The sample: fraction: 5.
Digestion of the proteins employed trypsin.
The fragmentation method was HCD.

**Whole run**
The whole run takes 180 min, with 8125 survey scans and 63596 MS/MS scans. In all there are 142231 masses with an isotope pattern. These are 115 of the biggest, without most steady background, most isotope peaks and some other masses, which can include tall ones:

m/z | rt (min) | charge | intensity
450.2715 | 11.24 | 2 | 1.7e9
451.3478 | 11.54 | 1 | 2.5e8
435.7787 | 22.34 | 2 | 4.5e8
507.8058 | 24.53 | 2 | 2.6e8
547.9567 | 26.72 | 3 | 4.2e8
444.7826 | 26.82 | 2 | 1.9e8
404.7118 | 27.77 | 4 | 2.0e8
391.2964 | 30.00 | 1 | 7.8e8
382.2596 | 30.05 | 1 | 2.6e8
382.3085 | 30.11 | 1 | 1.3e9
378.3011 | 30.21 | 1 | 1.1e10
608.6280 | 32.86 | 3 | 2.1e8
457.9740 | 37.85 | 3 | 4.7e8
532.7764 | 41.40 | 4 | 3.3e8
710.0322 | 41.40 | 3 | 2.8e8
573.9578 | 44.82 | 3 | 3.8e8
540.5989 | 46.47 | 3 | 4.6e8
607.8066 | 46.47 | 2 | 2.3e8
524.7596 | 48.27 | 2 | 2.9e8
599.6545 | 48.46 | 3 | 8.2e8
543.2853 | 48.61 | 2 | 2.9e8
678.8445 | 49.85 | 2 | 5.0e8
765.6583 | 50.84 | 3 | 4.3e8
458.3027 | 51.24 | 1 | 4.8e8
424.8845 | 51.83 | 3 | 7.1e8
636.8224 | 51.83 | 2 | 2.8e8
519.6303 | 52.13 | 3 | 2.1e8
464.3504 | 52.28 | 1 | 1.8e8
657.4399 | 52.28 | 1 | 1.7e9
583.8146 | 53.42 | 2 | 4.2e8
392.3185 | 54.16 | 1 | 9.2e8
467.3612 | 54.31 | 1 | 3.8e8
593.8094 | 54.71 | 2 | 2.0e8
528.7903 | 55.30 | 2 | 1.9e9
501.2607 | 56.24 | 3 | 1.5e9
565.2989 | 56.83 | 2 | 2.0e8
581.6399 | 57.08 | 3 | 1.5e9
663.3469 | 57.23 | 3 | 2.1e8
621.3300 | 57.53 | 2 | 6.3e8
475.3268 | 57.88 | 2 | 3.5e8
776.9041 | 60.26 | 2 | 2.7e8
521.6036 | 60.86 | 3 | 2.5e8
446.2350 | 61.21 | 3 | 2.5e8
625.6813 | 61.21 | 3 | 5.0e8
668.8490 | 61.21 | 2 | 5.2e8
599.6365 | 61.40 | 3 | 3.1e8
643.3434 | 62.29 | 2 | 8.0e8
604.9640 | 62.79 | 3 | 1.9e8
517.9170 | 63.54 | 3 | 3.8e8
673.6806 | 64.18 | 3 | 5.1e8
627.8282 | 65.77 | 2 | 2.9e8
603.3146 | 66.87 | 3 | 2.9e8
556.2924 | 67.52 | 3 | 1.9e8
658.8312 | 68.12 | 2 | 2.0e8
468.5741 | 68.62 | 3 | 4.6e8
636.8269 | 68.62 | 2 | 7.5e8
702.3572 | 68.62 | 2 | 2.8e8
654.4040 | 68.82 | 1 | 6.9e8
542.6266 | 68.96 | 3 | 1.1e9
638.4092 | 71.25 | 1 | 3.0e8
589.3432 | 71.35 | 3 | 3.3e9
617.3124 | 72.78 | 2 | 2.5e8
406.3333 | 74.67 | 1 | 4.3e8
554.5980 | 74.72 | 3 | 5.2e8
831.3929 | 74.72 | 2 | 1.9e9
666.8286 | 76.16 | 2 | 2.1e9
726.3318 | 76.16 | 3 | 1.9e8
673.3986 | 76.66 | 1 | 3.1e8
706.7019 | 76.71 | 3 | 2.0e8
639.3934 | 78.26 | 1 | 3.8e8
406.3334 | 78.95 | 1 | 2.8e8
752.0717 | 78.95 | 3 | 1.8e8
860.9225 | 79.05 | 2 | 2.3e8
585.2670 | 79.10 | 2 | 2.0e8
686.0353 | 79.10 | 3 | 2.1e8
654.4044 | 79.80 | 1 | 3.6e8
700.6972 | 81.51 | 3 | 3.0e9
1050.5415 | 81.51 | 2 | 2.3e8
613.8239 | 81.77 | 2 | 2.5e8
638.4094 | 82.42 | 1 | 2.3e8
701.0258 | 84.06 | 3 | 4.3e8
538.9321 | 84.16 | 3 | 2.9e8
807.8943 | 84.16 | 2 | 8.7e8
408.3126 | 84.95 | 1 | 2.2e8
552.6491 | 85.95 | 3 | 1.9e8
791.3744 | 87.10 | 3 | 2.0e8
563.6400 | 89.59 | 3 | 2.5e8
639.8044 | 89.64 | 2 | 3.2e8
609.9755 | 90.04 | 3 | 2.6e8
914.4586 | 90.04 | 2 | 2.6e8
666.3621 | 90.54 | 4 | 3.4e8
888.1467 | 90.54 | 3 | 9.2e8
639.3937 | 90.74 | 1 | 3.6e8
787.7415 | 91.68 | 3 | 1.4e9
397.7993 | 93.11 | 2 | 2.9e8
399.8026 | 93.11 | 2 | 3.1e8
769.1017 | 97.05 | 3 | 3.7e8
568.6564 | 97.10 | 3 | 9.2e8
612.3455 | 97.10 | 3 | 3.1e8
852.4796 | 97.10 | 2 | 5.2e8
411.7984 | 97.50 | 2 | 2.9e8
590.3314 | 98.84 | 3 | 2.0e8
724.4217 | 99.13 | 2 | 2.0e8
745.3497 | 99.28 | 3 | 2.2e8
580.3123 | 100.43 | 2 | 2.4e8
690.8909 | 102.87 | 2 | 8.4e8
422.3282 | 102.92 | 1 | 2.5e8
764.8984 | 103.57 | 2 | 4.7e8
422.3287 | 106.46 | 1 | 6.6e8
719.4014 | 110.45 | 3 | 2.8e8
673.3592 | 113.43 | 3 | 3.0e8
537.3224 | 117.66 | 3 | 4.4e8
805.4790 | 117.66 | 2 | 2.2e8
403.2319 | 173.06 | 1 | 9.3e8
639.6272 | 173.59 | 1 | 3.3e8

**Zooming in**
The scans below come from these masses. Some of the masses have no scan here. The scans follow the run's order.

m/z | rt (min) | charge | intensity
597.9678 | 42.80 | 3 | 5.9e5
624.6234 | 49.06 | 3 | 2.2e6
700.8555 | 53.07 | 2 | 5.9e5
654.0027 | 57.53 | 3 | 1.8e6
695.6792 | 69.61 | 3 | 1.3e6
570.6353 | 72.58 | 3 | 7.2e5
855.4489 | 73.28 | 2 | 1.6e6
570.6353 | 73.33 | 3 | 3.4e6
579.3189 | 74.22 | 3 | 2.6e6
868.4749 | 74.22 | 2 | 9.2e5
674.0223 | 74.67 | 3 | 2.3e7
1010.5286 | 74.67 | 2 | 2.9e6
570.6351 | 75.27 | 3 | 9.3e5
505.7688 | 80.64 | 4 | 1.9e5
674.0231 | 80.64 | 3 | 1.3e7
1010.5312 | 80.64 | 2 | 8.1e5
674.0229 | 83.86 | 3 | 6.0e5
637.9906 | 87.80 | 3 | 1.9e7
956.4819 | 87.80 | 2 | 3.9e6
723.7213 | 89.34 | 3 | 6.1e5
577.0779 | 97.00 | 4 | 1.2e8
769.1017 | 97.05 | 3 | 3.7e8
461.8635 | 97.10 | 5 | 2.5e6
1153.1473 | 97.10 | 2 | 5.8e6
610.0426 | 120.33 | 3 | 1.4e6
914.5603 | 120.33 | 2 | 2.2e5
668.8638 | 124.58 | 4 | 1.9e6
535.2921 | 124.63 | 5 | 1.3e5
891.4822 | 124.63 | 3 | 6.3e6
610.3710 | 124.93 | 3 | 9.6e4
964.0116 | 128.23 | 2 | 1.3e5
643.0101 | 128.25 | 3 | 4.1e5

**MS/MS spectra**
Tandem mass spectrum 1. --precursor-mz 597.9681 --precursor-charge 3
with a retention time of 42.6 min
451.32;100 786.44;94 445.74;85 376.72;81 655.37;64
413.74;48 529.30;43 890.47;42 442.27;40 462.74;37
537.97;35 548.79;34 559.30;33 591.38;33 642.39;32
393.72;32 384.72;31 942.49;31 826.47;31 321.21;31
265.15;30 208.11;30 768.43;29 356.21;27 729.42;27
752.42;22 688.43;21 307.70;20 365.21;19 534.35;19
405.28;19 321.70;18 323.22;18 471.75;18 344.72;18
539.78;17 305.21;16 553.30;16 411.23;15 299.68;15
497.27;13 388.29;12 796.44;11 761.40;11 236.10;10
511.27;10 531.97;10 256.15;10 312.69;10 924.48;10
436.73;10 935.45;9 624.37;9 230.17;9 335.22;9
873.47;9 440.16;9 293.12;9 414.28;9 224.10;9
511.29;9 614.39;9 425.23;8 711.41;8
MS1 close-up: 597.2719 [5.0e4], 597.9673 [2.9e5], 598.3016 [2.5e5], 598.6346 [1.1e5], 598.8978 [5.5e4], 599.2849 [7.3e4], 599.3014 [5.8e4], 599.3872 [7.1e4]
Matched peaks: 451.32 y1 +K(+304.21); 299.68 y2++ +M(+15.99); 655.37 y3 +G; 752.42 y4 +P; 376.72 y4++; 442.27 b1 +(+304.21)-H; 529.30 b2 +S; 265.15 b2++; 642.39 b3 +L; 321.70 b3++; 729.42 b4 +S; 365.21 b4++; 786.44 b5 +G; 393.72 b5++; 873.47 b6 +S; 534.35 y2-CH4SO; 591.38 y3-CH4SO; 688.43 y4-CH4SO; 344.72 y4-CH4SO++; 411.23 y5-H3PO4++; 511.29 b2-H2O; 256.15 b2-H2O++; 624.37 b3-H2O; 312.69 b3-H2O++; 711.41 b4-H2O; 356.21 b4-H2O++; 768.43 b5-H2O; 384.72 b5-H2O++; 942.49 b7-H3PO4; 471.75 b7-H3PO4++; 414.28 a1; 614.39 a3; 305.21 whole tag
Best match: (+304.21)-HSLSGSS(+79.97)PGM(+15.99)K(+304.21) - 98%

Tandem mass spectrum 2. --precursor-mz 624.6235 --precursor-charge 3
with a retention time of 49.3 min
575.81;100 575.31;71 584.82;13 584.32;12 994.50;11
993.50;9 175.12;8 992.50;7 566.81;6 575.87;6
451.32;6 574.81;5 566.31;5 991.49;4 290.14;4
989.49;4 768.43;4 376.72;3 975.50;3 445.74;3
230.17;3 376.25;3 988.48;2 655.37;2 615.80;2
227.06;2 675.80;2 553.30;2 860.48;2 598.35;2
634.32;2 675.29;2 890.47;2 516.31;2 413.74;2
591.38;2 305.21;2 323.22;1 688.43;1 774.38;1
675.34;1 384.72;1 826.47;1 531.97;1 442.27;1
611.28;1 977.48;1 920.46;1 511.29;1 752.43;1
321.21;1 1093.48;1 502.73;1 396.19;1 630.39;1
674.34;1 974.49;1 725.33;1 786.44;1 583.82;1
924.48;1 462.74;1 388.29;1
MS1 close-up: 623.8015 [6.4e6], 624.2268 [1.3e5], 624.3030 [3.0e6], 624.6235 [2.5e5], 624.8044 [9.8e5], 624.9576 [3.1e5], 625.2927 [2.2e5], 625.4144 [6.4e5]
Matched peaks: 451.32 y1 +K(+304.21); 598.35 y2 +M(+15.99); 655.37 y3 +G; 752.43 y4 +P; 376.72 y4++; 442.27 b1 +(+304.21)-H; 786.44 b5; 591.38 y3-CH4SO; 688.43 y4-CH4SO; 511.29 b2-H2O; 768.43 b5-H2O; 384.72 b5-H2O++; 305.21 whole tag
Best match: (+304.21)-HSLSGS(+79.97)S(+79.97)PGM(+15.99)K(+304.21) - 35% or (+304.21)-HS(+79.97)LSGSS(+79.97)PGM(+15.99)K(+304.21) - 20% or (+304.21)-HSLS(+79.97)GSS(+79.97)PGM(+15.99)K(+304.21) - 15% or (+304.21)-HS(+79.97)LSGS(+79.97)SPGM(+15.99)K(+304.21) - 10%

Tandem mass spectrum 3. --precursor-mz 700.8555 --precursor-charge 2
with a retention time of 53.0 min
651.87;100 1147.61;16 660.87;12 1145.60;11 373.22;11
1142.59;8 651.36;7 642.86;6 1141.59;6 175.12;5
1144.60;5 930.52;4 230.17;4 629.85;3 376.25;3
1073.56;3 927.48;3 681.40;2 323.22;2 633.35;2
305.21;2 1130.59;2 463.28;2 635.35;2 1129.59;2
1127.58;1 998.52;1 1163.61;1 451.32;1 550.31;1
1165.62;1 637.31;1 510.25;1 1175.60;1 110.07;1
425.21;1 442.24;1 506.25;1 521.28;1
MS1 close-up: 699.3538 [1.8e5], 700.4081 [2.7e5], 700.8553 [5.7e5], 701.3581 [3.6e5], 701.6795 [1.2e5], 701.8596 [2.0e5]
Matched peaks: 175.12 y1 +R; 373.22 y3 +PT; 376.25 b1 +(+304.21)-A; 463.28 b2 +S; 550.31 b3 +S; 651.36 b4 +T; 442.24 y4-H3PO4; 927.48 y9-H3PO4; 633.35 b4-H2O; 930.52 b7-H3PO4; 651.87 p-H3PO4++; 305.21 whole tag
Best match: (+304.21)-ASSTPLS(+79.97)PTR - 99%

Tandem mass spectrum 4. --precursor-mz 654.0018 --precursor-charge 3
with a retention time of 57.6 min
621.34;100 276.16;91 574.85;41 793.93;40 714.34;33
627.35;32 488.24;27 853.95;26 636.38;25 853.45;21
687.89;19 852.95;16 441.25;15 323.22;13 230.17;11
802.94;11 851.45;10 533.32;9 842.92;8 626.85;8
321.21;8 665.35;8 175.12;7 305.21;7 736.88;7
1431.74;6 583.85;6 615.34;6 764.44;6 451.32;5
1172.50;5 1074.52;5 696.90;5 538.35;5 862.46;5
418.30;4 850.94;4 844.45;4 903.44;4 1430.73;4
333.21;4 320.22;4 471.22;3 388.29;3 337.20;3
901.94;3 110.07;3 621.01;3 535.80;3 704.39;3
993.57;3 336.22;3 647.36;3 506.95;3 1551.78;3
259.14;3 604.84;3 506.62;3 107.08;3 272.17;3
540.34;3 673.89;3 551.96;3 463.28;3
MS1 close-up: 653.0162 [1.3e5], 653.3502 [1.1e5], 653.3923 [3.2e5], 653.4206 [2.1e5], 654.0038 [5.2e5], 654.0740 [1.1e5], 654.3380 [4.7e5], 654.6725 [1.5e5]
Matched peaks: 175.12 y1 +R; 276.16 y2 +T; 488.24 y4 +PD; 714.34 y6 +PE; 418.30 b1 +(+304.21)-L; 533.32 b2 +D; 647.36 b3 +N; 540.34 b4++ +K(+304.21); 736.88 b7++ +S(+79.97)PE; 842.92 b9++ +PD; 259.14 y2-NH3; 471.22 y4-NH3; 665.35 y9-H3PO4++; 574.85 b5-H3PO4++; 687.89 b7-H3PO4++; 793.93 b9-H3PO4++; 621.34 p-H3PO4+++; 305.21 whole tag
Best match: (+304.21)-LDNK(+304.21)S(+79.97)PEPDTR - 99%

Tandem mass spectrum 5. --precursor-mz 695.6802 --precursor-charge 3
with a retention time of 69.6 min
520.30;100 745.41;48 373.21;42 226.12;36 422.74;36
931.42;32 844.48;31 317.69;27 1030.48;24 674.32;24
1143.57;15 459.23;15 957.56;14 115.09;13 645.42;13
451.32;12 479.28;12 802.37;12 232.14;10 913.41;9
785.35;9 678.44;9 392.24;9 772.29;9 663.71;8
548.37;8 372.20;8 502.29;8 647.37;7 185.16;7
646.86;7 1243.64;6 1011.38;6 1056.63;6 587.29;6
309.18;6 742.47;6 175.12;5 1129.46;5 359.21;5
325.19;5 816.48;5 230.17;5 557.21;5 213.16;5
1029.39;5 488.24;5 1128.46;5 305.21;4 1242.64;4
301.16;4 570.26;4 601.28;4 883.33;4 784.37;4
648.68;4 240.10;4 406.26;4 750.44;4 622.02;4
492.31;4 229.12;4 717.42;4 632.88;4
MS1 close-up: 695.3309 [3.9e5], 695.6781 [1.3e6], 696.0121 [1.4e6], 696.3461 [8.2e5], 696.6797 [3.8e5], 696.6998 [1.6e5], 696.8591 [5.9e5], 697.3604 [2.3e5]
Matched peaks: 175.12 y1 +R; 232.14 y2 +G; 557.21 y5 +SAS(+79.97); 772.29 y7 +SQ; 1029.39 y9 +EQ; 1128.46 y10 +V; 392.24 b1 +(+304.21)-S; 520.30 b2 +Q; 745.41 b4 +PQ; 844.48 b5 +V; 957.56 b6 +L; 1056.63 b7 +V; 301.16 y3-H3PO4; 372.20 y4-H3PO4; 459.23 y5-H3PO4; 587.29 y6-H3PO4; 674.32 y7-H3PO4; 802.37 y8-H3PO4; 883.33 y8-NH3; 931.42 y9-H3PO4; 1011.38 y9-H2O; 1030.48 y10-H3PO4; 1143.57 y11-H3PO4; 1242.64 y12-H3PO4; 502.29 b2-H2O; 492.31 a2; 717.42 a4; 816.48 a5; 185.16 int(VL-CO); 213.16 int(VL); 226.12 int(QP); 229.12 int(VE); 325.19 int(PQV); 305.21 whole tag; 1129.46 y10 isotope; 1243.64 y12-H3PO4 isotope
Best match: (+304.21)-SQPQVLVEQSQSAS(+79.97)GR - 98%

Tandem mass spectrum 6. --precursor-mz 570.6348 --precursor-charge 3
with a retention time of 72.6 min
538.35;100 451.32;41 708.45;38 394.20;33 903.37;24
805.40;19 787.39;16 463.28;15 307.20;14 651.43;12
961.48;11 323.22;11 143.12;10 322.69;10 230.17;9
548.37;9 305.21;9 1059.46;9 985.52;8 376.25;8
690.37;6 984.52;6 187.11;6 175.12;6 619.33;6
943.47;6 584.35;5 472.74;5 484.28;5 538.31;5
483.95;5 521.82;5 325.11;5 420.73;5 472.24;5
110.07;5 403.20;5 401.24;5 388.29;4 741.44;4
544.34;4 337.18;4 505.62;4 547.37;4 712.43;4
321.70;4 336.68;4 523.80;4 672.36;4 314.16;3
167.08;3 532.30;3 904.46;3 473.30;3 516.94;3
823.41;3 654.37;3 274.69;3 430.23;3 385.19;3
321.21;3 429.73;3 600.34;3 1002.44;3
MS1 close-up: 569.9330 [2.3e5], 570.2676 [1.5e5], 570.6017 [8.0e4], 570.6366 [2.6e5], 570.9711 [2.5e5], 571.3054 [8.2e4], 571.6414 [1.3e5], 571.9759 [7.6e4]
Matched peaks: 451.32 y1 +K(+304.21); 538.35 y2 +S; 651.43 y3 +I; 708.45 y4 +G; 376.25 b1 +(+304.21)-A; 463.28 b2 +S; 903.37 b6; 1002.44 b7 +V; 1059.46 b8 +G; 532.30 b3-H3PO4; 619.33 b4-H3PO4; 690.37 b5-H3PO4; 805.40 b6-H3PO4; 904.46 b7-H3PO4; 961.48 b8-H3PO4; 305.21 whole tag
Best match: (+304.21)-ASS(+79.97)SADVGISK(+304.21) - 50% or (+304.21)-ASSS(+79.97)ADVGISK(+304.21) - 45%

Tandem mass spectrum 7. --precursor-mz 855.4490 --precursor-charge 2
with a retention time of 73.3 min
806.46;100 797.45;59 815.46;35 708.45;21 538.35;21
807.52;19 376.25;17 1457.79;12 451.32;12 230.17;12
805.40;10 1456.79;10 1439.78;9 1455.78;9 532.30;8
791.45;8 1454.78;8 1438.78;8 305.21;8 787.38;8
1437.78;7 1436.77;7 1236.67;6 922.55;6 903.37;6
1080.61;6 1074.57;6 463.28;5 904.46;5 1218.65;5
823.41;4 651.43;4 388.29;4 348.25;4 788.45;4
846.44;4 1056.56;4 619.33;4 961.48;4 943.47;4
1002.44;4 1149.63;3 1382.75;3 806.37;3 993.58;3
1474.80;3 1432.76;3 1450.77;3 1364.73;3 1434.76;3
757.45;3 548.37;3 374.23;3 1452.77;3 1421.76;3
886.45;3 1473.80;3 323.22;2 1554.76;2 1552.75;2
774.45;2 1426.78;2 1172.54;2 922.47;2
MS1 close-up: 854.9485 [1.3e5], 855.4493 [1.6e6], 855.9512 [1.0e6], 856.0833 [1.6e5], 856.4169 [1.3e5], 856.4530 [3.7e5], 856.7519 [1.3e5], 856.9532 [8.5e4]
Matched peaks: 451.32 y1 +K(+304.21); 538.35 y2 +S; 651.43 y3 +I; 708.45 y4 +G; 807.52 y5 +V; 922.55 y6 +D; 993.58 y7 +A; 1080.61 y8 +S; 376.25 b1 +(+304.21)-A; 463.28 b2 +S; 903.37 b6; 1002.44 b7 +V; 1172.54 b9 +GI; 1149.63 y9-H3PO4; 1236.67 y10-H3PO4; 532.30 b3-H3PO4; 619.33 b4-H3PO4; 805.40 b6-H3PO4; 904.46 b7-H3PO4; 961.48 b8-H3PO4; 1074.57 b9-H3PO4; 348.25 a1; 806.46 p-H3PO4++; 846.44 p-H2O++; 305.21 whole tag
Best match: (+304.21)-ASS(+79.97)SADVGISK(+304.21) - 95%

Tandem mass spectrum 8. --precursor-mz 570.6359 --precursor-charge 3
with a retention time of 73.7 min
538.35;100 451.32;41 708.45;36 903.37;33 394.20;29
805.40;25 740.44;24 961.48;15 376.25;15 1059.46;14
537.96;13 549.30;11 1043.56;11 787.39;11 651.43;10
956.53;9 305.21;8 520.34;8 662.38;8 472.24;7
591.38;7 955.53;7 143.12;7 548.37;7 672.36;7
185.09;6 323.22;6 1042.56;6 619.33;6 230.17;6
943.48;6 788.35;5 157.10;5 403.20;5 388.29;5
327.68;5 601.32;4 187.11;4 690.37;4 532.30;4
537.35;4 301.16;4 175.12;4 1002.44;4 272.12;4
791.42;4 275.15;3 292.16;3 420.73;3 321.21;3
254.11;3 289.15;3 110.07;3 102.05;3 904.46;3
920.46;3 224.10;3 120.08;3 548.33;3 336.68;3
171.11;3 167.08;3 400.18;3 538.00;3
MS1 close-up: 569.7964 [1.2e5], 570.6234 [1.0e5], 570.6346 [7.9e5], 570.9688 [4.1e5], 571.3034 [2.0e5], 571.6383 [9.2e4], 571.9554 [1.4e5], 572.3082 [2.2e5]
Same neutral mass as scan 7, at another charge and at about the same time. Recurring here: that scan's b1, b6, b7, y1, y2, y3 and y4.
Matched peaks: 451.32 y1 +K(+304.21); 538.35 y2 +S; 651.43 y3 +I; 708.45 y4 +G; 376.25 b1 +(+304.21)-A; 788.35 b5; 903.37 b6 +D; 1002.44 b7 +V; 1059.46 b8 +G; 520.34 y2-H2O; 532.30 b3-H3PO4; 619.33 b4-H3PO4; 690.37 b5-H3PO4; 805.40 b6-H3PO4; 904.46 b7-H3PO4; 961.48 b8-H3PO4; 143.12 int(GI-CO); 157.10 int(VG); 171.11 int(GI); 272.12 int(DVG); 305.21 whole tag
Best match: (+304.21)-ASS(+79.97)SADVGISK(+304.21) - 50% or (+304.21)-AS(+79.97)SSADVGISK(+304.21) - 30% or (+304.21)-ASSS(+79.97)ADVGISK(+304.21) - 20%

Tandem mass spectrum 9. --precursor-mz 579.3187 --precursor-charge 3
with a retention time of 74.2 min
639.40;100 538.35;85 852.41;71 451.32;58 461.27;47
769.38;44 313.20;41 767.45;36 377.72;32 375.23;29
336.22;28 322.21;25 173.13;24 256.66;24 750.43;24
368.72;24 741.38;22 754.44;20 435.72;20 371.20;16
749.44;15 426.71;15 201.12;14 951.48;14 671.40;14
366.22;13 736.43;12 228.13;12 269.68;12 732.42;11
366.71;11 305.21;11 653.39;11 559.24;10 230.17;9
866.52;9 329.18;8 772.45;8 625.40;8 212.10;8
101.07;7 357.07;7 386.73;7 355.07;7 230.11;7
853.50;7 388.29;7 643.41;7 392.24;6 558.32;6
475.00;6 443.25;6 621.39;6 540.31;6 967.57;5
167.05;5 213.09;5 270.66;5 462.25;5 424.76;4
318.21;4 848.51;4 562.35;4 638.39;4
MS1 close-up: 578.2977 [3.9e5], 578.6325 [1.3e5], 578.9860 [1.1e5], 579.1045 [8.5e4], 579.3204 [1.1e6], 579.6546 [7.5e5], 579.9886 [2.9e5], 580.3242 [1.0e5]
Matched peaks: 451.32 y1 +K(+304.21); 538.35 y2 +S; 269.68 y2++; 639.40 y3 +T; 767.45 y4 +Q; 866.52 y5 +V; 967.57 y6 +T; 392.24 b1 +(+304.21)-S; 559.24 b2 +S(+79.97); 769.38 b4 +PI; 621.39 y3-H2O; 749.44 y4-H2O; 750.43 y4-NH3; 375.23 y4-H2O++; 848.51 y5-H2O; 424.76 y5-H2O++; 461.27 b2-H3PO4; 558.32 b3-H3PO4; 671.40 b4-H3PO4; 772.45 b5-H3PO4; 852.41 b5-H2O; 951.48 b6-H2O; 741.38 a4; 173.13 int(TV-CO); 201.12 int(TV); 212.10 int(QT-H2O); 228.13 int(VQ); 230.11 int(QT); 329.18 int(TVQ); 101.07 immonium Q; 305.21 whole tag
Best match: (+304.21)-SS(+79.97)PITVQTSK(+304.21) - 98%

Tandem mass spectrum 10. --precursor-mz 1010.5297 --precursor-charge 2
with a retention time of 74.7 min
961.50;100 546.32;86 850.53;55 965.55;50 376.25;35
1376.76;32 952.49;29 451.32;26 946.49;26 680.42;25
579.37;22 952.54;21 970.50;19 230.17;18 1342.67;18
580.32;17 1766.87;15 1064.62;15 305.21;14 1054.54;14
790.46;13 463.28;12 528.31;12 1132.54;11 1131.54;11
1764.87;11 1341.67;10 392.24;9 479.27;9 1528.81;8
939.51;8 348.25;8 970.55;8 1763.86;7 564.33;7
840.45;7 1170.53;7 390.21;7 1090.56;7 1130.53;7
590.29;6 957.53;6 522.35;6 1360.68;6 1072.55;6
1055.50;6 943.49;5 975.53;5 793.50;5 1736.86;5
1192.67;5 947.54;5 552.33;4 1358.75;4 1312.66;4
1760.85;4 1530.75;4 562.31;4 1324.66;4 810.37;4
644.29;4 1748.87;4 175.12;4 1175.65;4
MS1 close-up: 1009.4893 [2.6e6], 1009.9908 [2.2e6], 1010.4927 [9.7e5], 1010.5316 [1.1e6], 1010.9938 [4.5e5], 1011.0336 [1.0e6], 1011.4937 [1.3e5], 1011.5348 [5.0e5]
Matched peaks: 451.32 y1 +K(+304.21); 522.35 y2 +A; 579.37 y3 +G; 680.42 y4 +T; 793.50 y5 +I; 850.53 y6 +G; 965.55 y7 +N(+0.98); 1064.62 y8 +V; 1192.67 y9 +Q; 376.25 b1 +(+304.21)-A; 463.28 b2 +S; 564.33 b3 +T; 1055.50 b7; 1170.53 b8 +N(+0.98); 947.54 y7-H2O; 1175.65 y9-NH3; 1341.67 y10-H2O; 1358.75 y11-H3PO4; 546.32 b3-H2O; 810.37 b5-H2O; 957.53 b7-H3PO4; 1072.55 b8-H3PO4; 348.25 a1; 305.21 whole tag
Best match: (+304.21)-ASTPS(+79.97)QVN(+0.98)GITGAK(+304.21) - 90%

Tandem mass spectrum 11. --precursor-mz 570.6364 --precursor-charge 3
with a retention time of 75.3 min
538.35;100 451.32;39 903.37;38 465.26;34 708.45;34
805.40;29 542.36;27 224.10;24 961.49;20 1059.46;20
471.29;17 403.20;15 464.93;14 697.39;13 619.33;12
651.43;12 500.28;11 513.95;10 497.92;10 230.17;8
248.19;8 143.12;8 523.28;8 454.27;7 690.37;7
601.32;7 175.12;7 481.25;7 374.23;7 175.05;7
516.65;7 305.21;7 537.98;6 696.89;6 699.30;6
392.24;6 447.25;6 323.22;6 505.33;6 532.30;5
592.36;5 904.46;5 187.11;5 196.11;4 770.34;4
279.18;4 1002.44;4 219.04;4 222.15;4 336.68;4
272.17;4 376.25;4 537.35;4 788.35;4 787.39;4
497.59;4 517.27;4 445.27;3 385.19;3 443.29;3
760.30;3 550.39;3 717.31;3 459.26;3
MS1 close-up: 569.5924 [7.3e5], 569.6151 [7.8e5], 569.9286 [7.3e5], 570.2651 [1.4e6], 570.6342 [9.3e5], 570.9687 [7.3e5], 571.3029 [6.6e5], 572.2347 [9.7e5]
Same neutral mass as scan 7, at another charge, but 2 min later. A modification may sit on another residue here, which would move the fragments between the two sites. The peaks in common include that scan's b1, b6, b7, y1, y2, y3 and y4.
Matched peaks: 451.32 y1 +K(+304.21); 538.35 y2 +S; 651.43 y3 +I; 708.45 y4 +G; 376.25 b1 +(+304.21)-A; 717.31 b4 +S(+79.97)SS; 788.35 b5 +A; 903.37 b6 +D; 1002.44 b7 +V; 1059.46 b8 +G; 445.27 b2-H3PO4; 532.30 b3-H3PO4; 619.33 b4-H3PO4; 699.30 b4-H2O; 690.37 b5-H3PO4; 770.34 b5-H2O; 805.40 b6-H3PO4; 904.46 b7-H3PO4; 961.49 b8-H3PO4; 305.21 whole tag
Best match: (+304.21)-AS(+79.97)SSADVGISK(+304.21) - 80% or (+304.21)-ASS(+79.97)SADVGISK(+304.21) - 20%

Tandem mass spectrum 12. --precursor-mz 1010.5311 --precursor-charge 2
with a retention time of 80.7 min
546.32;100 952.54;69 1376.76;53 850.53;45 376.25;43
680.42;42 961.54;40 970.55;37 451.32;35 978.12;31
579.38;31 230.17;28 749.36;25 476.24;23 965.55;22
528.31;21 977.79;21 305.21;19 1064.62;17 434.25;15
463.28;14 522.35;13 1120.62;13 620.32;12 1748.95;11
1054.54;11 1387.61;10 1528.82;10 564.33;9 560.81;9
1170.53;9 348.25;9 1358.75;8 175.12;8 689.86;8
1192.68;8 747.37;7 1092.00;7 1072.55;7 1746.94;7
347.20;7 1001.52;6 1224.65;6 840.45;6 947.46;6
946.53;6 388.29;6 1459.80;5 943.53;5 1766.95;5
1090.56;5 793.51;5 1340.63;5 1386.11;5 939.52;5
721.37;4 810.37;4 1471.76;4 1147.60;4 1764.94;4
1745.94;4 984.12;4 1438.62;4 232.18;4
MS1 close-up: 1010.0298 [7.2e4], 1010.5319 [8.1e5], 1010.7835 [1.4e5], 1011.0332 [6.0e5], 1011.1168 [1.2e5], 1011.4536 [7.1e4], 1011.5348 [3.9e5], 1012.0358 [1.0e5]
The same precursor as scan 10, but 6 min later. The peaks in common include scan 10's y2, y3, y4, y5, y6, y7, y8 and y9.
Matched peaks: 451.32 y1 +K(+304.21); 522.35 y2 +A; 579.38 y3 +G; 680.42 y4 +T; 793.51 y5 +I; 850.53 y6 +G; 965.55 y7 +N(+0.98); 1064.62 y8 +V; 1192.68 y9 +Q; 376.25 b1 +(+304.21)-A; 463.28 b2 +S; 564.33 b3 +T; 1170.53 b8; 1340.63 b10 +GI; 1358.75 y11-H3PO4; 1459.80 y12-H3PO4; 546.32 b3-H2O; 810.37 b5-H2O; 1072.55 b8-H3PO4; 1471.76 b13-H3PO4; 348.25 a1; 961.54 p-H3PO4++; 1001.52 p-H2O++; 305.21 whole tag
Best match: (+304.21)-ASTPS(+79.97)QVN(+0.98)GITGAK(+304.21) - 90%

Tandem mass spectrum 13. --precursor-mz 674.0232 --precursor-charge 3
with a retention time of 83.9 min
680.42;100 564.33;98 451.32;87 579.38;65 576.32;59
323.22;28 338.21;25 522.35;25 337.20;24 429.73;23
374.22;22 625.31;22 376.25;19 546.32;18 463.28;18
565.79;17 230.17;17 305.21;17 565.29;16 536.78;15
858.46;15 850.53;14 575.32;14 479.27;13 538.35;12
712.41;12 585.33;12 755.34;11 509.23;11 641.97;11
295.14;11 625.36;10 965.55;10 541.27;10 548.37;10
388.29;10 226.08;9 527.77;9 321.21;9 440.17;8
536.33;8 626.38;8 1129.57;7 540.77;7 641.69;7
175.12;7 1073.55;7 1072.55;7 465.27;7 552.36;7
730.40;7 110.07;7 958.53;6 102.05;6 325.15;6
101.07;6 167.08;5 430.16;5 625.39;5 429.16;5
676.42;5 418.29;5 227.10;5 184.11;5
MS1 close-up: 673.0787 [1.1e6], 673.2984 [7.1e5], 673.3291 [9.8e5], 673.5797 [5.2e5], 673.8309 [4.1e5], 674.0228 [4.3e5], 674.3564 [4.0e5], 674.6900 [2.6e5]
The same neutral mass as scan 12, in a different charge state, but 3 min later. Shared peaks include that scan's b2, b3, y1, y2, y3, y4, y6 and y7.
Matched peaks: 451.32 y1 +K(+304.21); 522.35 y2 +A; 579.38 y3 +G; 680.42 y4 +T; 850.53 y6 +GI; 965.55 y7 +N(+0.98); 376.25 b1 +(+304.21)-A; 463.28 b2 +S; 564.33 b3 +T; 546.32 b3-H2O; 730.40 b5-H3PO4; 858.46 b6-H3PO4; 1072.55 b8-H3PO4; 1129.57 b9-H3PO4; 536.33 a3; 101.07 immonium Q; 305.21 whole tag; 1073.55 b8-H3PO4 isotope
Best match: (+304.21)-ASTPS(+79.97)QVN(+0.98)GITGAK(+304.21) - 90%

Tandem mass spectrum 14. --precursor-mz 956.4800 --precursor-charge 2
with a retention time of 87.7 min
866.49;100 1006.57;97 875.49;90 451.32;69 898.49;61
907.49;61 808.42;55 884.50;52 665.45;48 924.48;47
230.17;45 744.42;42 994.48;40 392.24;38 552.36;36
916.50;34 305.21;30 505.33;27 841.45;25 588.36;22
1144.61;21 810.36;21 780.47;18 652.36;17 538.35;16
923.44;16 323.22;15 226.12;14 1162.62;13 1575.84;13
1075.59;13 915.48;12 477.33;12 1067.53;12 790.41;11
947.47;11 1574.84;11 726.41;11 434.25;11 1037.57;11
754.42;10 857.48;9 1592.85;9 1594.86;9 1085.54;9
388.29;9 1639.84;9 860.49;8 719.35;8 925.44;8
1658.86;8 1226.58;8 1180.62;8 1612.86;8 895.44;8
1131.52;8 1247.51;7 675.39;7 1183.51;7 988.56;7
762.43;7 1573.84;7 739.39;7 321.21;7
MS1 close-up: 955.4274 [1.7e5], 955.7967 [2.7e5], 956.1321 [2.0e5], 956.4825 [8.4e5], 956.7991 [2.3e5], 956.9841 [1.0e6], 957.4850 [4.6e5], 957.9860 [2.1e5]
Matched peaks: 451.32 y1 +K(+304.21); 552.36 y2 +T; 665.45 y3 +L; 780.47 y4 +D; 1006.57 y6 +PE; 392.24 b1 +(+304.21)-S; 505.33 b2 +L; 652.36 b3 +M(+15.99); 739.39 b4 +S; 1247.51 b8; 988.56 y6-H2O; 1075.59 y7-H3PO4; 1162.62 y8-H3PO4; 588.36 b3-CH4SO; 675.39 b4-CH4SO; 808.42 b5-H3PO4; 1183.51 b8-CH4SO; 477.33 a2; 907.49 p-H3PO4++; 924.48 p-CH4SO++; 947.47 p-H2O++; 305.21 whole tag
Best match: (+304.21)-SLM(+15.99)SS(+79.97)PEDLTK(+304.21) - 99%

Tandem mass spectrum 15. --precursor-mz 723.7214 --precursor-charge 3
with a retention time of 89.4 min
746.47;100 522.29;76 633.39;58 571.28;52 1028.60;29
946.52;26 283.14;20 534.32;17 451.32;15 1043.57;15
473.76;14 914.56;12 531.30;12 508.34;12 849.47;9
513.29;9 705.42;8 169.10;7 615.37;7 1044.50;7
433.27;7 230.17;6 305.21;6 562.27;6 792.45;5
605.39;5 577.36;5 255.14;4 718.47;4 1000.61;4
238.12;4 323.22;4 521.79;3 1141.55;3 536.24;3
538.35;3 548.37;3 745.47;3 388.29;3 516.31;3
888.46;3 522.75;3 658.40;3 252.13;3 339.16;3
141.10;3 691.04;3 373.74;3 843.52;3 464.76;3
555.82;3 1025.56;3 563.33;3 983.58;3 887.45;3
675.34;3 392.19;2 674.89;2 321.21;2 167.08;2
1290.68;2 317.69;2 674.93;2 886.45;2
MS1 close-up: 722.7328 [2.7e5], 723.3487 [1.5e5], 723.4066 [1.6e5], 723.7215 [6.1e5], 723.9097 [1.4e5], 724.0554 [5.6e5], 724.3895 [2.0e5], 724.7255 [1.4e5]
Matched peaks: 451.32 y1 +K(+304.21); 508.34 y2 +G; 675.34 y3 +S(+79.97); 1044.50 y8; 522.75 y8++; 1141.55 y9 +P; 571.28 y9++; 433.27 b2 +(+304.21)-GA; 534.32 b3 +T; 633.39 b4 +V; 746.47 b5 +L; 843.52 b6 +P; 914.56 b7 +A; 1028.60 b8 +N; 577.36 y3-H3PO4; 317.69 y4-H3PO4++; 705.42 y5-H3PO4; 792.45 y6-H3PO4; 849.47 y7-H3PO4; 946.52 y8-H3PO4; 473.76 y8-H3PO4++; 1043.57 y9-H3PO4; 522.29 y9-H3PO4++; 562.27 y9-H2O++; 516.31 b3-H2O; 615.37 b4-H2O; 605.39 a4; 718.47 a5; 1000.61 a8; 141.10 int(PA-CO); 169.10 int(PA); 252.13 int(PPG); 283.14 int(PAN); 339.16 int(PPGS); 305.21 whole tag
Best match: (+304.21)-GATVLPANPPGSAGS(+79.97)GK(+304.21) - 99%

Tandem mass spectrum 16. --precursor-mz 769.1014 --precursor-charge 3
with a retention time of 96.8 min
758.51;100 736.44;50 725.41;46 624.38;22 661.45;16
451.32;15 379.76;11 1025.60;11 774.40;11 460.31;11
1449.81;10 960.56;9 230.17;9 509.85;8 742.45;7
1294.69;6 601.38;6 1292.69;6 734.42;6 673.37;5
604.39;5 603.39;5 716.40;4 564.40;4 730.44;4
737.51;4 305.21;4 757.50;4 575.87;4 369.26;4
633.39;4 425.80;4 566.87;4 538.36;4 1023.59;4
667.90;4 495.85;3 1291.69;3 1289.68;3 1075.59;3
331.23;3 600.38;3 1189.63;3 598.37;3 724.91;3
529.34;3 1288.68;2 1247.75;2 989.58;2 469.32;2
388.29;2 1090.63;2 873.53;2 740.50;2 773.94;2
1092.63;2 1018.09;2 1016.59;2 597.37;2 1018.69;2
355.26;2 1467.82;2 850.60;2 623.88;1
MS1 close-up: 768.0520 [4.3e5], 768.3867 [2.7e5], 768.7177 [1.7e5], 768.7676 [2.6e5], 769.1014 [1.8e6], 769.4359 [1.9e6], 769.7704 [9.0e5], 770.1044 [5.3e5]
Matched peaks: 451.32 y1 +K(+304.21); 564.40 y2 +L; 661.45 y3 +P; 331.23 y3++; 758.51 y4 +P; 379.76 y4++; 873.53 y5 +D; 960.56 y6 +S; 1075.59 y7 +D; 1189.63 y9 +GG; 737.51 b1 +(+304.21)-K(+304.21); 369.26 b1++; 850.60 b2 +L; 425.80 b2++; 673.37 b7++; 774.40 b9++ +SD; 740.50 y4-H2O; 460.31 b3-H3PO4++; 1018.69 b4-H3PO4; 509.85 b4-H3PO4++; 538.36 b5-H3PO4++; 566.87 b6-H3PO4++; 1247.75 b7-H3PO4; 624.38 b7-H3PO4++; 667.90 b8-H3PO4++; 1449.81 b9-H3PO4; 725.41 b9-H3PO4++; 773.94 b10-H3PO4++; 736.44 p-H3PO4+++; 305.21 whole tag
Best match: (+304.21)-K(+304.21)LS(+79.97)VGGDSDPPLK(+304.21) - 98%

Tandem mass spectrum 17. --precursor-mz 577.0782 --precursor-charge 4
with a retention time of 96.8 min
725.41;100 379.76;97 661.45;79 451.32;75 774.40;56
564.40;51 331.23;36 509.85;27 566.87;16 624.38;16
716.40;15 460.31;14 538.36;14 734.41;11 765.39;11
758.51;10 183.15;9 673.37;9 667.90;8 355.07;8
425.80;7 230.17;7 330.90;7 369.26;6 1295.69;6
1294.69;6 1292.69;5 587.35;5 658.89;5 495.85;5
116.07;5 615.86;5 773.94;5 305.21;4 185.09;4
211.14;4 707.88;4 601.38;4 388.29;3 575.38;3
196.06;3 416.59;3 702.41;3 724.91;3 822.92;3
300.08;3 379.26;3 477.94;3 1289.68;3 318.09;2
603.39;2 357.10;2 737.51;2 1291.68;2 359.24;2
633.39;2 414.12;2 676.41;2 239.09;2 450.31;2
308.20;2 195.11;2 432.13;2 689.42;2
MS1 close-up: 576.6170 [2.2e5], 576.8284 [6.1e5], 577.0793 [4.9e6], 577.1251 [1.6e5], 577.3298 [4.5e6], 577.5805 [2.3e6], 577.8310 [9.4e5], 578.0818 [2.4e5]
The same neutral mass as scan 16, in a different charge state and at about the same time. Recurring here: scan 16's b7++, b9++, y1, y2, y3, y3++, y4 and y4++.
Matched peaks: 451.32 y1 +K(+304.21); 564.40 y2 +L; 661.45 y3 +P; 331.23 y3++; 758.51 y4 +P; 379.76 y4++; 737.51 b1 +(+304.21)-K(+304.21); 369.26 b1++; 425.80 b2++ +L; 587.35 b5++ +S(+79.97)VG; 615.86 b6++ +G; 673.37 b7++ +D; 774.40 b9++ +SD; 822.92 b10++ +P; 460.31 b3-H3PO4++; 509.85 b4-H3PO4++; 538.36 b5-H3PO4++; 566.87 b6-H3PO4++; 624.38 b7-H3PO4++; 667.90 b8-H3PO4++; 707.88 b8-H2O++; 725.41 b9-H3PO4++; 765.39 b9-H2O++; 773.94 b10-H3PO4++; 183.15 int(PL-CO); 195.11 int(PP); 211.14 int(PL); 300.08 int(DSD-H2O); 308.20 int(PPL); 318.09 int(DSD); 305.21 whole tag
Best match: (+304.21)-K(+304.21)LS(+79.97)VGGDSDPPLK(+304.21) - 99%

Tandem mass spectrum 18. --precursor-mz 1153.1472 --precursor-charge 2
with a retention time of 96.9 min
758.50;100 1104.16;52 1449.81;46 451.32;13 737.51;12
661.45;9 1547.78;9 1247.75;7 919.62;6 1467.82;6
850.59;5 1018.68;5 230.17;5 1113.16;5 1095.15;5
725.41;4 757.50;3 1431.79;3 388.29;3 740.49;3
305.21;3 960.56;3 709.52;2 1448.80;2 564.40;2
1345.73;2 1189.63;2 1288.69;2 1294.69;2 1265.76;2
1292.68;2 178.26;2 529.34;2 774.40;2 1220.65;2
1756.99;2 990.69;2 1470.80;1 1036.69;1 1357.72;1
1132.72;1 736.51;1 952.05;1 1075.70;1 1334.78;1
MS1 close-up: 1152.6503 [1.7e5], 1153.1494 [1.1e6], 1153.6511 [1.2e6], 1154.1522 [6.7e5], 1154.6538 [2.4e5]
The same neutral mass as scan 16, at another charge and at about the same time. Shared peaks include scan 16's b2, b9++, y1, y2, y3, y4, y6 and y9.
Matched peaks: 451.32 y1 +K(+304.21); 564.40 y2 +L; 661.45 y3 +P; 758.50 y4 +P; 960.56 y6 +SD; 1189.63 y9 +GGD; 1288.69 y10 +V; 737.51 b1 +(+304.21)-K(+304.21); 850.59 b2 +L; 1345.73 b7; 1547.78 b9 +SD; 774.40 b9++; 740.49 y4-H2O; 1357.72 y11-H3PO4; 1470.80 y12-H3PO4; 919.62 b3-H3PO4; 1018.68 b4-H3PO4; 1075.70 b5-H3PO4; 1132.72 b6-H3PO4; 1247.75 b7-H3PO4; 1334.78 b8-H3PO4; 1449.81 b9-H3PO4; 725.41 b9-H3PO4++; 1756.99 b12-H3PO4; 709.52 a1; 1104.16 p-H3PO4++; 305.21 whole tag
Best match: (+304.21)-K(+304.21)LS(+79.97)VGGDSDPPLK(+304.21) - 99%

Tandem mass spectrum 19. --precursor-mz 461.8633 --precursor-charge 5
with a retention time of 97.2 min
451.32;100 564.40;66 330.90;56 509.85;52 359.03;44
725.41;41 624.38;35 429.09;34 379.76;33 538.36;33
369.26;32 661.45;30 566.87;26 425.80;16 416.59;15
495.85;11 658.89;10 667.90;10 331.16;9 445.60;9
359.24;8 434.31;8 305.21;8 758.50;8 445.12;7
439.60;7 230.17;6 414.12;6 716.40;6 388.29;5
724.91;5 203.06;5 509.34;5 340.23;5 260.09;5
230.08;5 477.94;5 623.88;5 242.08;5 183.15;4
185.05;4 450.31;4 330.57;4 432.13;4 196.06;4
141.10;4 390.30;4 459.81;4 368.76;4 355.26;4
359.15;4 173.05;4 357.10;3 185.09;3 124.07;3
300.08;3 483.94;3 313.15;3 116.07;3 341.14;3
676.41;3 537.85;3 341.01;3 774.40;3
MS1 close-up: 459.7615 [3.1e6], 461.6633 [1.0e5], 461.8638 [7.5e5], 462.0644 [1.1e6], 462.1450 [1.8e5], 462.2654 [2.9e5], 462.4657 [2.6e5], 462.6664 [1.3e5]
Same neutral mass as scan 18, at another charge and at about the same time. The peaks in common include that scan's b9++, y1, y2, y3 and y4.
Matched peaks: 451.32 y1 +K(+304.21); 564.40 y2 +L; 661.45 y3 +P; 758.50 y4 +P; 379.76 y4++; 369.26 b1++ +(+304.21)-K(+304.21); 425.80 b2++ +L; 774.40 b9++; 509.85 b4-H3PO4++; 538.36 b5-H3PO4++; 566.87 b6-H3PO4++; 624.38 b7-H3PO4++; 667.90 b8-H3PO4++; 725.41 b9-H3PO4++; 173.05 int(GD); 185.05 int(DS-H2O); 203.06 int(DS); 230.08 int(GGD); 242.08 int(GDS-H2O); 260.09 int(GDS); 305.21 whole tag
Best match: (+304.21)-K(+304.21)LS(+79.97)VGGDSDPPLK(+304.21) - 95%

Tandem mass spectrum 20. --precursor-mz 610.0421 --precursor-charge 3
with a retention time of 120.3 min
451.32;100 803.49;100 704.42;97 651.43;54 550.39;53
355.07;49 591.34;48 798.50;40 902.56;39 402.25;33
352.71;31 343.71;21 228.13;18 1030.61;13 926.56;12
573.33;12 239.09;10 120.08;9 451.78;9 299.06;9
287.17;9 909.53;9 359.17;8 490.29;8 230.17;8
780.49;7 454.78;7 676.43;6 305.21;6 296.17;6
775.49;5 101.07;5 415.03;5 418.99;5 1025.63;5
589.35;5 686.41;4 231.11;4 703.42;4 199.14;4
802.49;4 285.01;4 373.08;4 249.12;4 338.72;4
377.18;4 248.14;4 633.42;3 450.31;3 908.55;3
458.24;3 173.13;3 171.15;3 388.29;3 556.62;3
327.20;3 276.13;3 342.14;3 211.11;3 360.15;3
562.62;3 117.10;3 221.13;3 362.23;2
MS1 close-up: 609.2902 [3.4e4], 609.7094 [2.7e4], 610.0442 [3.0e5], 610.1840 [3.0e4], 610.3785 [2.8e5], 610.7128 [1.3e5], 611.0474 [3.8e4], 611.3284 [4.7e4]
Matched peaks: 451.32 y1 +K(+304.21); 550.39 y2 +V; 651.43 y3 +T; 798.50 y4 +F; 926.56 y5 +Q; 1025.63 y6 +V; 362.23 b1 +(+304.21)-G; 490.29 b2 +Q; 591.34 b3 +T; 704.42 b4 +L; 803.49 b5 +V; 902.56 b6 +V; 1030.61 b7 +Q; 633.42 y3-H2O; 780.49 y4-H2O; 908.55 y5-H2O; 909.53 y5-NH3; 454.78 y5-H2O++; 573.33 b3-H2O; 686.41 b4-H2O; 676.43 a4; 775.49 a5; 171.15 int(VV-CO); 199.14 int(VV); 221.13 int(FT-CO); 228.13 int(VQ); 231.11 int(FT-H2O); 248.14 int(QF-CO); 249.12 int(FT); 276.13 int(QF); 327.20 int(VVQ); 359.17 int(QFT-H2O); 377.18 int(QFT); 101.07 immonium Q; 120.08 immonium F; 305.21 whole tag
Best match: (+304.21)-GQTLVVQFTVK(+304.21) - 99%

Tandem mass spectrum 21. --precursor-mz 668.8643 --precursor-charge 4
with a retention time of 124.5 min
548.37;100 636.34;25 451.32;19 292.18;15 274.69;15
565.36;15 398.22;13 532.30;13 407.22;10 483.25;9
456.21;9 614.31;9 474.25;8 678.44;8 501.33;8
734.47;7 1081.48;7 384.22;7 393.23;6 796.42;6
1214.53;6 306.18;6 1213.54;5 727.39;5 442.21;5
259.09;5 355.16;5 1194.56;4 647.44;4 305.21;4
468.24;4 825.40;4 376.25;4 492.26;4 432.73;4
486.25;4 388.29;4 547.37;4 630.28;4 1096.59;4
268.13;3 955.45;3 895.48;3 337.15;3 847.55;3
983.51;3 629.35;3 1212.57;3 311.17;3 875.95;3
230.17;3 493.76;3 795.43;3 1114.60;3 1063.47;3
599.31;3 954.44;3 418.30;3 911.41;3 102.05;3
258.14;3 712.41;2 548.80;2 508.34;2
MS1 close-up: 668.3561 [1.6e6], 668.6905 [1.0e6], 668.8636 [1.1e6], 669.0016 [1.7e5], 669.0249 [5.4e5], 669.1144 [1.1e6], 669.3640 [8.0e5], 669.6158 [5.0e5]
Matched peaks: 451.32 y1 +K(+304.21); 548.37 y2 +P; 274.69 y2++; 647.44 y3 +V; 734.47 y4 +S; 847.55 y5 +L; 376.25 b1 +(+304.21)-A; 630.28 b3 +SS(+79.97); 911.41 b6 +PPS; 1212.57 b9 +STI; 532.30 b3-H3PO4; 629.35 b4-H3PO4; 1081.48 b8-H2O; 1114.60 b9-H3PO4; 1194.56 b9-H2O; 486.25 int(PSSTI); 614.31 int(PSTSLQ); 305.21 whole tag
Best match: (+304.21)-ASS(+79.97)PPSSTIPSTSLQLSVPK(+304.21) - 85% or (+304.21)-AS(+79.97)SPPSSTIPSTSLQLSVPK(+304.21) - 15%

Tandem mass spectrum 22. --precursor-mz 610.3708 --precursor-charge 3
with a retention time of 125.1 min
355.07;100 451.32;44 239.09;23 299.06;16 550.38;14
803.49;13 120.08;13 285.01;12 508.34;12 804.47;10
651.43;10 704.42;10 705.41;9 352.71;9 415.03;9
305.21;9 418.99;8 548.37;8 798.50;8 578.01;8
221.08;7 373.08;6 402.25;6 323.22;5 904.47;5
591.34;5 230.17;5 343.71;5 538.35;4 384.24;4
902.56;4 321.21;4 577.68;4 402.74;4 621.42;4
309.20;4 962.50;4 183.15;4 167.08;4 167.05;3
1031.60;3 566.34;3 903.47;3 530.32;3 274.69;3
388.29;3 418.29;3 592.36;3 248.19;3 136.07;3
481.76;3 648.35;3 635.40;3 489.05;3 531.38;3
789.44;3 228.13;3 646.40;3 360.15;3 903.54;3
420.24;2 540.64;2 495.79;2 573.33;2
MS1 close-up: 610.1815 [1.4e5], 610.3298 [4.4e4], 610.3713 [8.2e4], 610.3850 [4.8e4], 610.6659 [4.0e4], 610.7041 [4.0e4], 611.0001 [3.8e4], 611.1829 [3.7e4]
Compared with scan 20, the neutral mass is about 0.99 Da heavier. Recurring here: scan 20's b3, b4, b5, b6, y1, y2, y3 and y4. Moved by the same mass: that scan's b7 to 1031.60.
Matched peaks: 451.32 y1 +K(+304.21); 550.38 y2 +V; 651.43 y3 +T; 798.50 y4 +F; 591.34 b3 +(+304.21)-GQT; 704.42 b4 +L; 803.49 b5 +V; 902.56 b6 +V; 1031.60 b7 +Q(+0.98); 573.33 b3-H2O; 120.08 immonium F; 305.21 whole tag
Best match: (+304.21)-GQTLVVQ(+0.98)FTVK(+304.21) - 98%

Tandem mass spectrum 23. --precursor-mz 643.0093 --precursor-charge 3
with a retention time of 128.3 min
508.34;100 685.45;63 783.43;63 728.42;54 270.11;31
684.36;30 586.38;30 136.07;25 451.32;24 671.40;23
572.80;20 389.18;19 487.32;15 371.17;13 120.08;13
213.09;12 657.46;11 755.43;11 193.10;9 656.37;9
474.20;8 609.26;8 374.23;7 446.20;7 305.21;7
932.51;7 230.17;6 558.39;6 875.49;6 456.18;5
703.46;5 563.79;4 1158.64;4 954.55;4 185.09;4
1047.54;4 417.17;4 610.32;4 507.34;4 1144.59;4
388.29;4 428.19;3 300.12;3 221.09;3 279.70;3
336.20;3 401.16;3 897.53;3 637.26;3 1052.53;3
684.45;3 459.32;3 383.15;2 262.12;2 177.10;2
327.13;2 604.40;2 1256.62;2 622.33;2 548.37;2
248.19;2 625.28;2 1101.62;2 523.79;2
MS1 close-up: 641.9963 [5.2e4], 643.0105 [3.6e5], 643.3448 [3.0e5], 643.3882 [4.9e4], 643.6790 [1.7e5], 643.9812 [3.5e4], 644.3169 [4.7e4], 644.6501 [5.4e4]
Matched peaks: 451.32 y1 +K(+304.21); 508.34 y2 +G; 671.40 y3 +Y; 336.20 y3++; 728.42 y4 +G; 875.49 y5 +F; 932.51 y6 +G; 1047.54 y7 +D; 1144.59 y8 +P; 572.80 y8++; 622.33 y9++ +V; 684.36 b3 +(+304.21)-S(+79.97)LV; 783.43 b4 +V; 1052.53 b7 +PDG; 1256.62 b9 +FG; 563.79 y8-H2O++; 487.32 b2-H3PO4; 586.38 b3-H3PO4; 685.45 b4-H3PO4; 897.53 b6-H3PO4; 954.55 b7-H3PO4; 1101.62 b8-H3PO4; 1158.64 b9-H3PO4; 656.37 a3; 755.43 a4; 185.09 int(PD-CO); 193.10 int(GY-CO); 213.09 int(PD); 221.09 int(GY); 262.12 int(GFG); 270.11 int(PDG); 417.17 int(PDGF); 474.20 int(PDGFG); 637.26 int(PDGFGY); 120.08 immonium F; 136.07 immonium Y; 305.21 whole tag
Best match: (+304.21)-S(+79.97)LVVPDGFGYGK(+304.21) - 98%

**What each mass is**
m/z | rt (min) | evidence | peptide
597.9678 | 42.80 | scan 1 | (+304.21)-HSLSGSS(+79.97)PGM(+15.99)K(+304.21)
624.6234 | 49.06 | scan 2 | (+304.21)-HSLSGS(+79.97)S(+79.97)PGM(+15.99)K(+304.21) (only a guess)
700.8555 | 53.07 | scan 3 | (+304.21)-ASSTPLS(+79.97)PTR
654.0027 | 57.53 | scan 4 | (+304.21)-LDNK(+304.21)S(+79.97)PEPDTR
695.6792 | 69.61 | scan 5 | (+304.21)-SQPQVLVEQSQSAS(+79.97)GR
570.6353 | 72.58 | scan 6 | (+304.21)-ASS(+79.97)SADVGISK(+304.21) (site uncertain)
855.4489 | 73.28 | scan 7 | (+304.21)-ASS(+79.97)SADVGISK(+304.21)
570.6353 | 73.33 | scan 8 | (+304.21)-ASS(+79.97)SADVGISK(+304.21) (site uncertain)
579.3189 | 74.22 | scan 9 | (+304.21)-SS(+79.97)PITVQTSK(+304.21)
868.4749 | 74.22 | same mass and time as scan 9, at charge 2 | (+304.21)-SS(+79.97)PITVQTSK(+304.21)
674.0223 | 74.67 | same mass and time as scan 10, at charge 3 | (+304.21)-ASTPS(+79.97)QVN(+0.98)GITGAK(+304.21)
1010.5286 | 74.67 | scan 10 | (+304.21)-ASTPS(+79.97)QVN(+0.98)GITGAK(+304.21)
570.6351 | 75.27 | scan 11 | (+304.21)-AS(+79.97)SSADVGISK(+304.21) (site uncertain)
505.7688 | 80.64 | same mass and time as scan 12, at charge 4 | (+304.21)-ASTPS(+79.97)QVN(+0.98)GITGAK(+304.21)
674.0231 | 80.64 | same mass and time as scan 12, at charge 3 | (+304.21)-ASTPS(+79.97)QVN(+0.98)GITGAK(+304.21)
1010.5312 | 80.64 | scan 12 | (+304.21)-ASTPS(+79.97)QVN(+0.98)GITGAK(+304.21)
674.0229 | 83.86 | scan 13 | (+304.21)-ASTPS(+79.97)QVN(+0.98)GITGAK(+304.21)
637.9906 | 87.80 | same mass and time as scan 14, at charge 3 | (+304.21)-SLM(+15.99)SS(+79.97)PEDLTK(+304.21)
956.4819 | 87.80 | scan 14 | (+304.21)-SLM(+15.99)SS(+79.97)PEDLTK(+304.21)
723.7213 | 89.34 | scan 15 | (+304.21)-GATVLPANPPGSAGS(+79.97)GK(+304.21)
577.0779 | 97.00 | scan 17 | (+304.21)-K(+304.21)LS(+79.97)VGGDSDPPLK(+304.21)
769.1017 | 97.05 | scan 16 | (+304.21)-K(+304.21)LS(+79.97)VGGDSDPPLK(+304.21)
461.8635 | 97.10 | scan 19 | (+304.21)-K(+304.21)LS(+79.97)VGGDSDPPLK(+304.21)
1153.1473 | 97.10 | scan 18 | (+304.21)-K(+304.21)LS(+79.97)VGGDSDPPLK(+304.21)
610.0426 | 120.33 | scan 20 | (+304.21)-GQTLVVQFTVK(+304.21)
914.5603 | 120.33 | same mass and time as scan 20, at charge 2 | (+304.21)-GQTLVVQFTVK(+304.21)
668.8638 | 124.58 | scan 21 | (+304.21)-ASS(+79.97)PPSSTIPSTSLQLSVPK(+304.21) (site uncertain)
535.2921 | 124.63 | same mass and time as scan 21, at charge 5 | (+304.21)-ASS(+79.97)PPSSTIPSTSLQLSVPK(+304.21) (site uncertain)
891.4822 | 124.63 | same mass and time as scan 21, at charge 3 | (+304.21)-ASS(+79.97)PPSSTIPSTSLQLSVPK(+304.21) (site uncertain)
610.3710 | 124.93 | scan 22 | (+304.21)-GQTLVVQ(+0.98)FTVK(+304.21)
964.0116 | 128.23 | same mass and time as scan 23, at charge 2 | (+304.21)-S(+79.97)LVVPDGFGYGK(+304.21)
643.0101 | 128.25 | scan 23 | (+304.21)-S(+79.97)LVVPDGFGYGK(+304.21)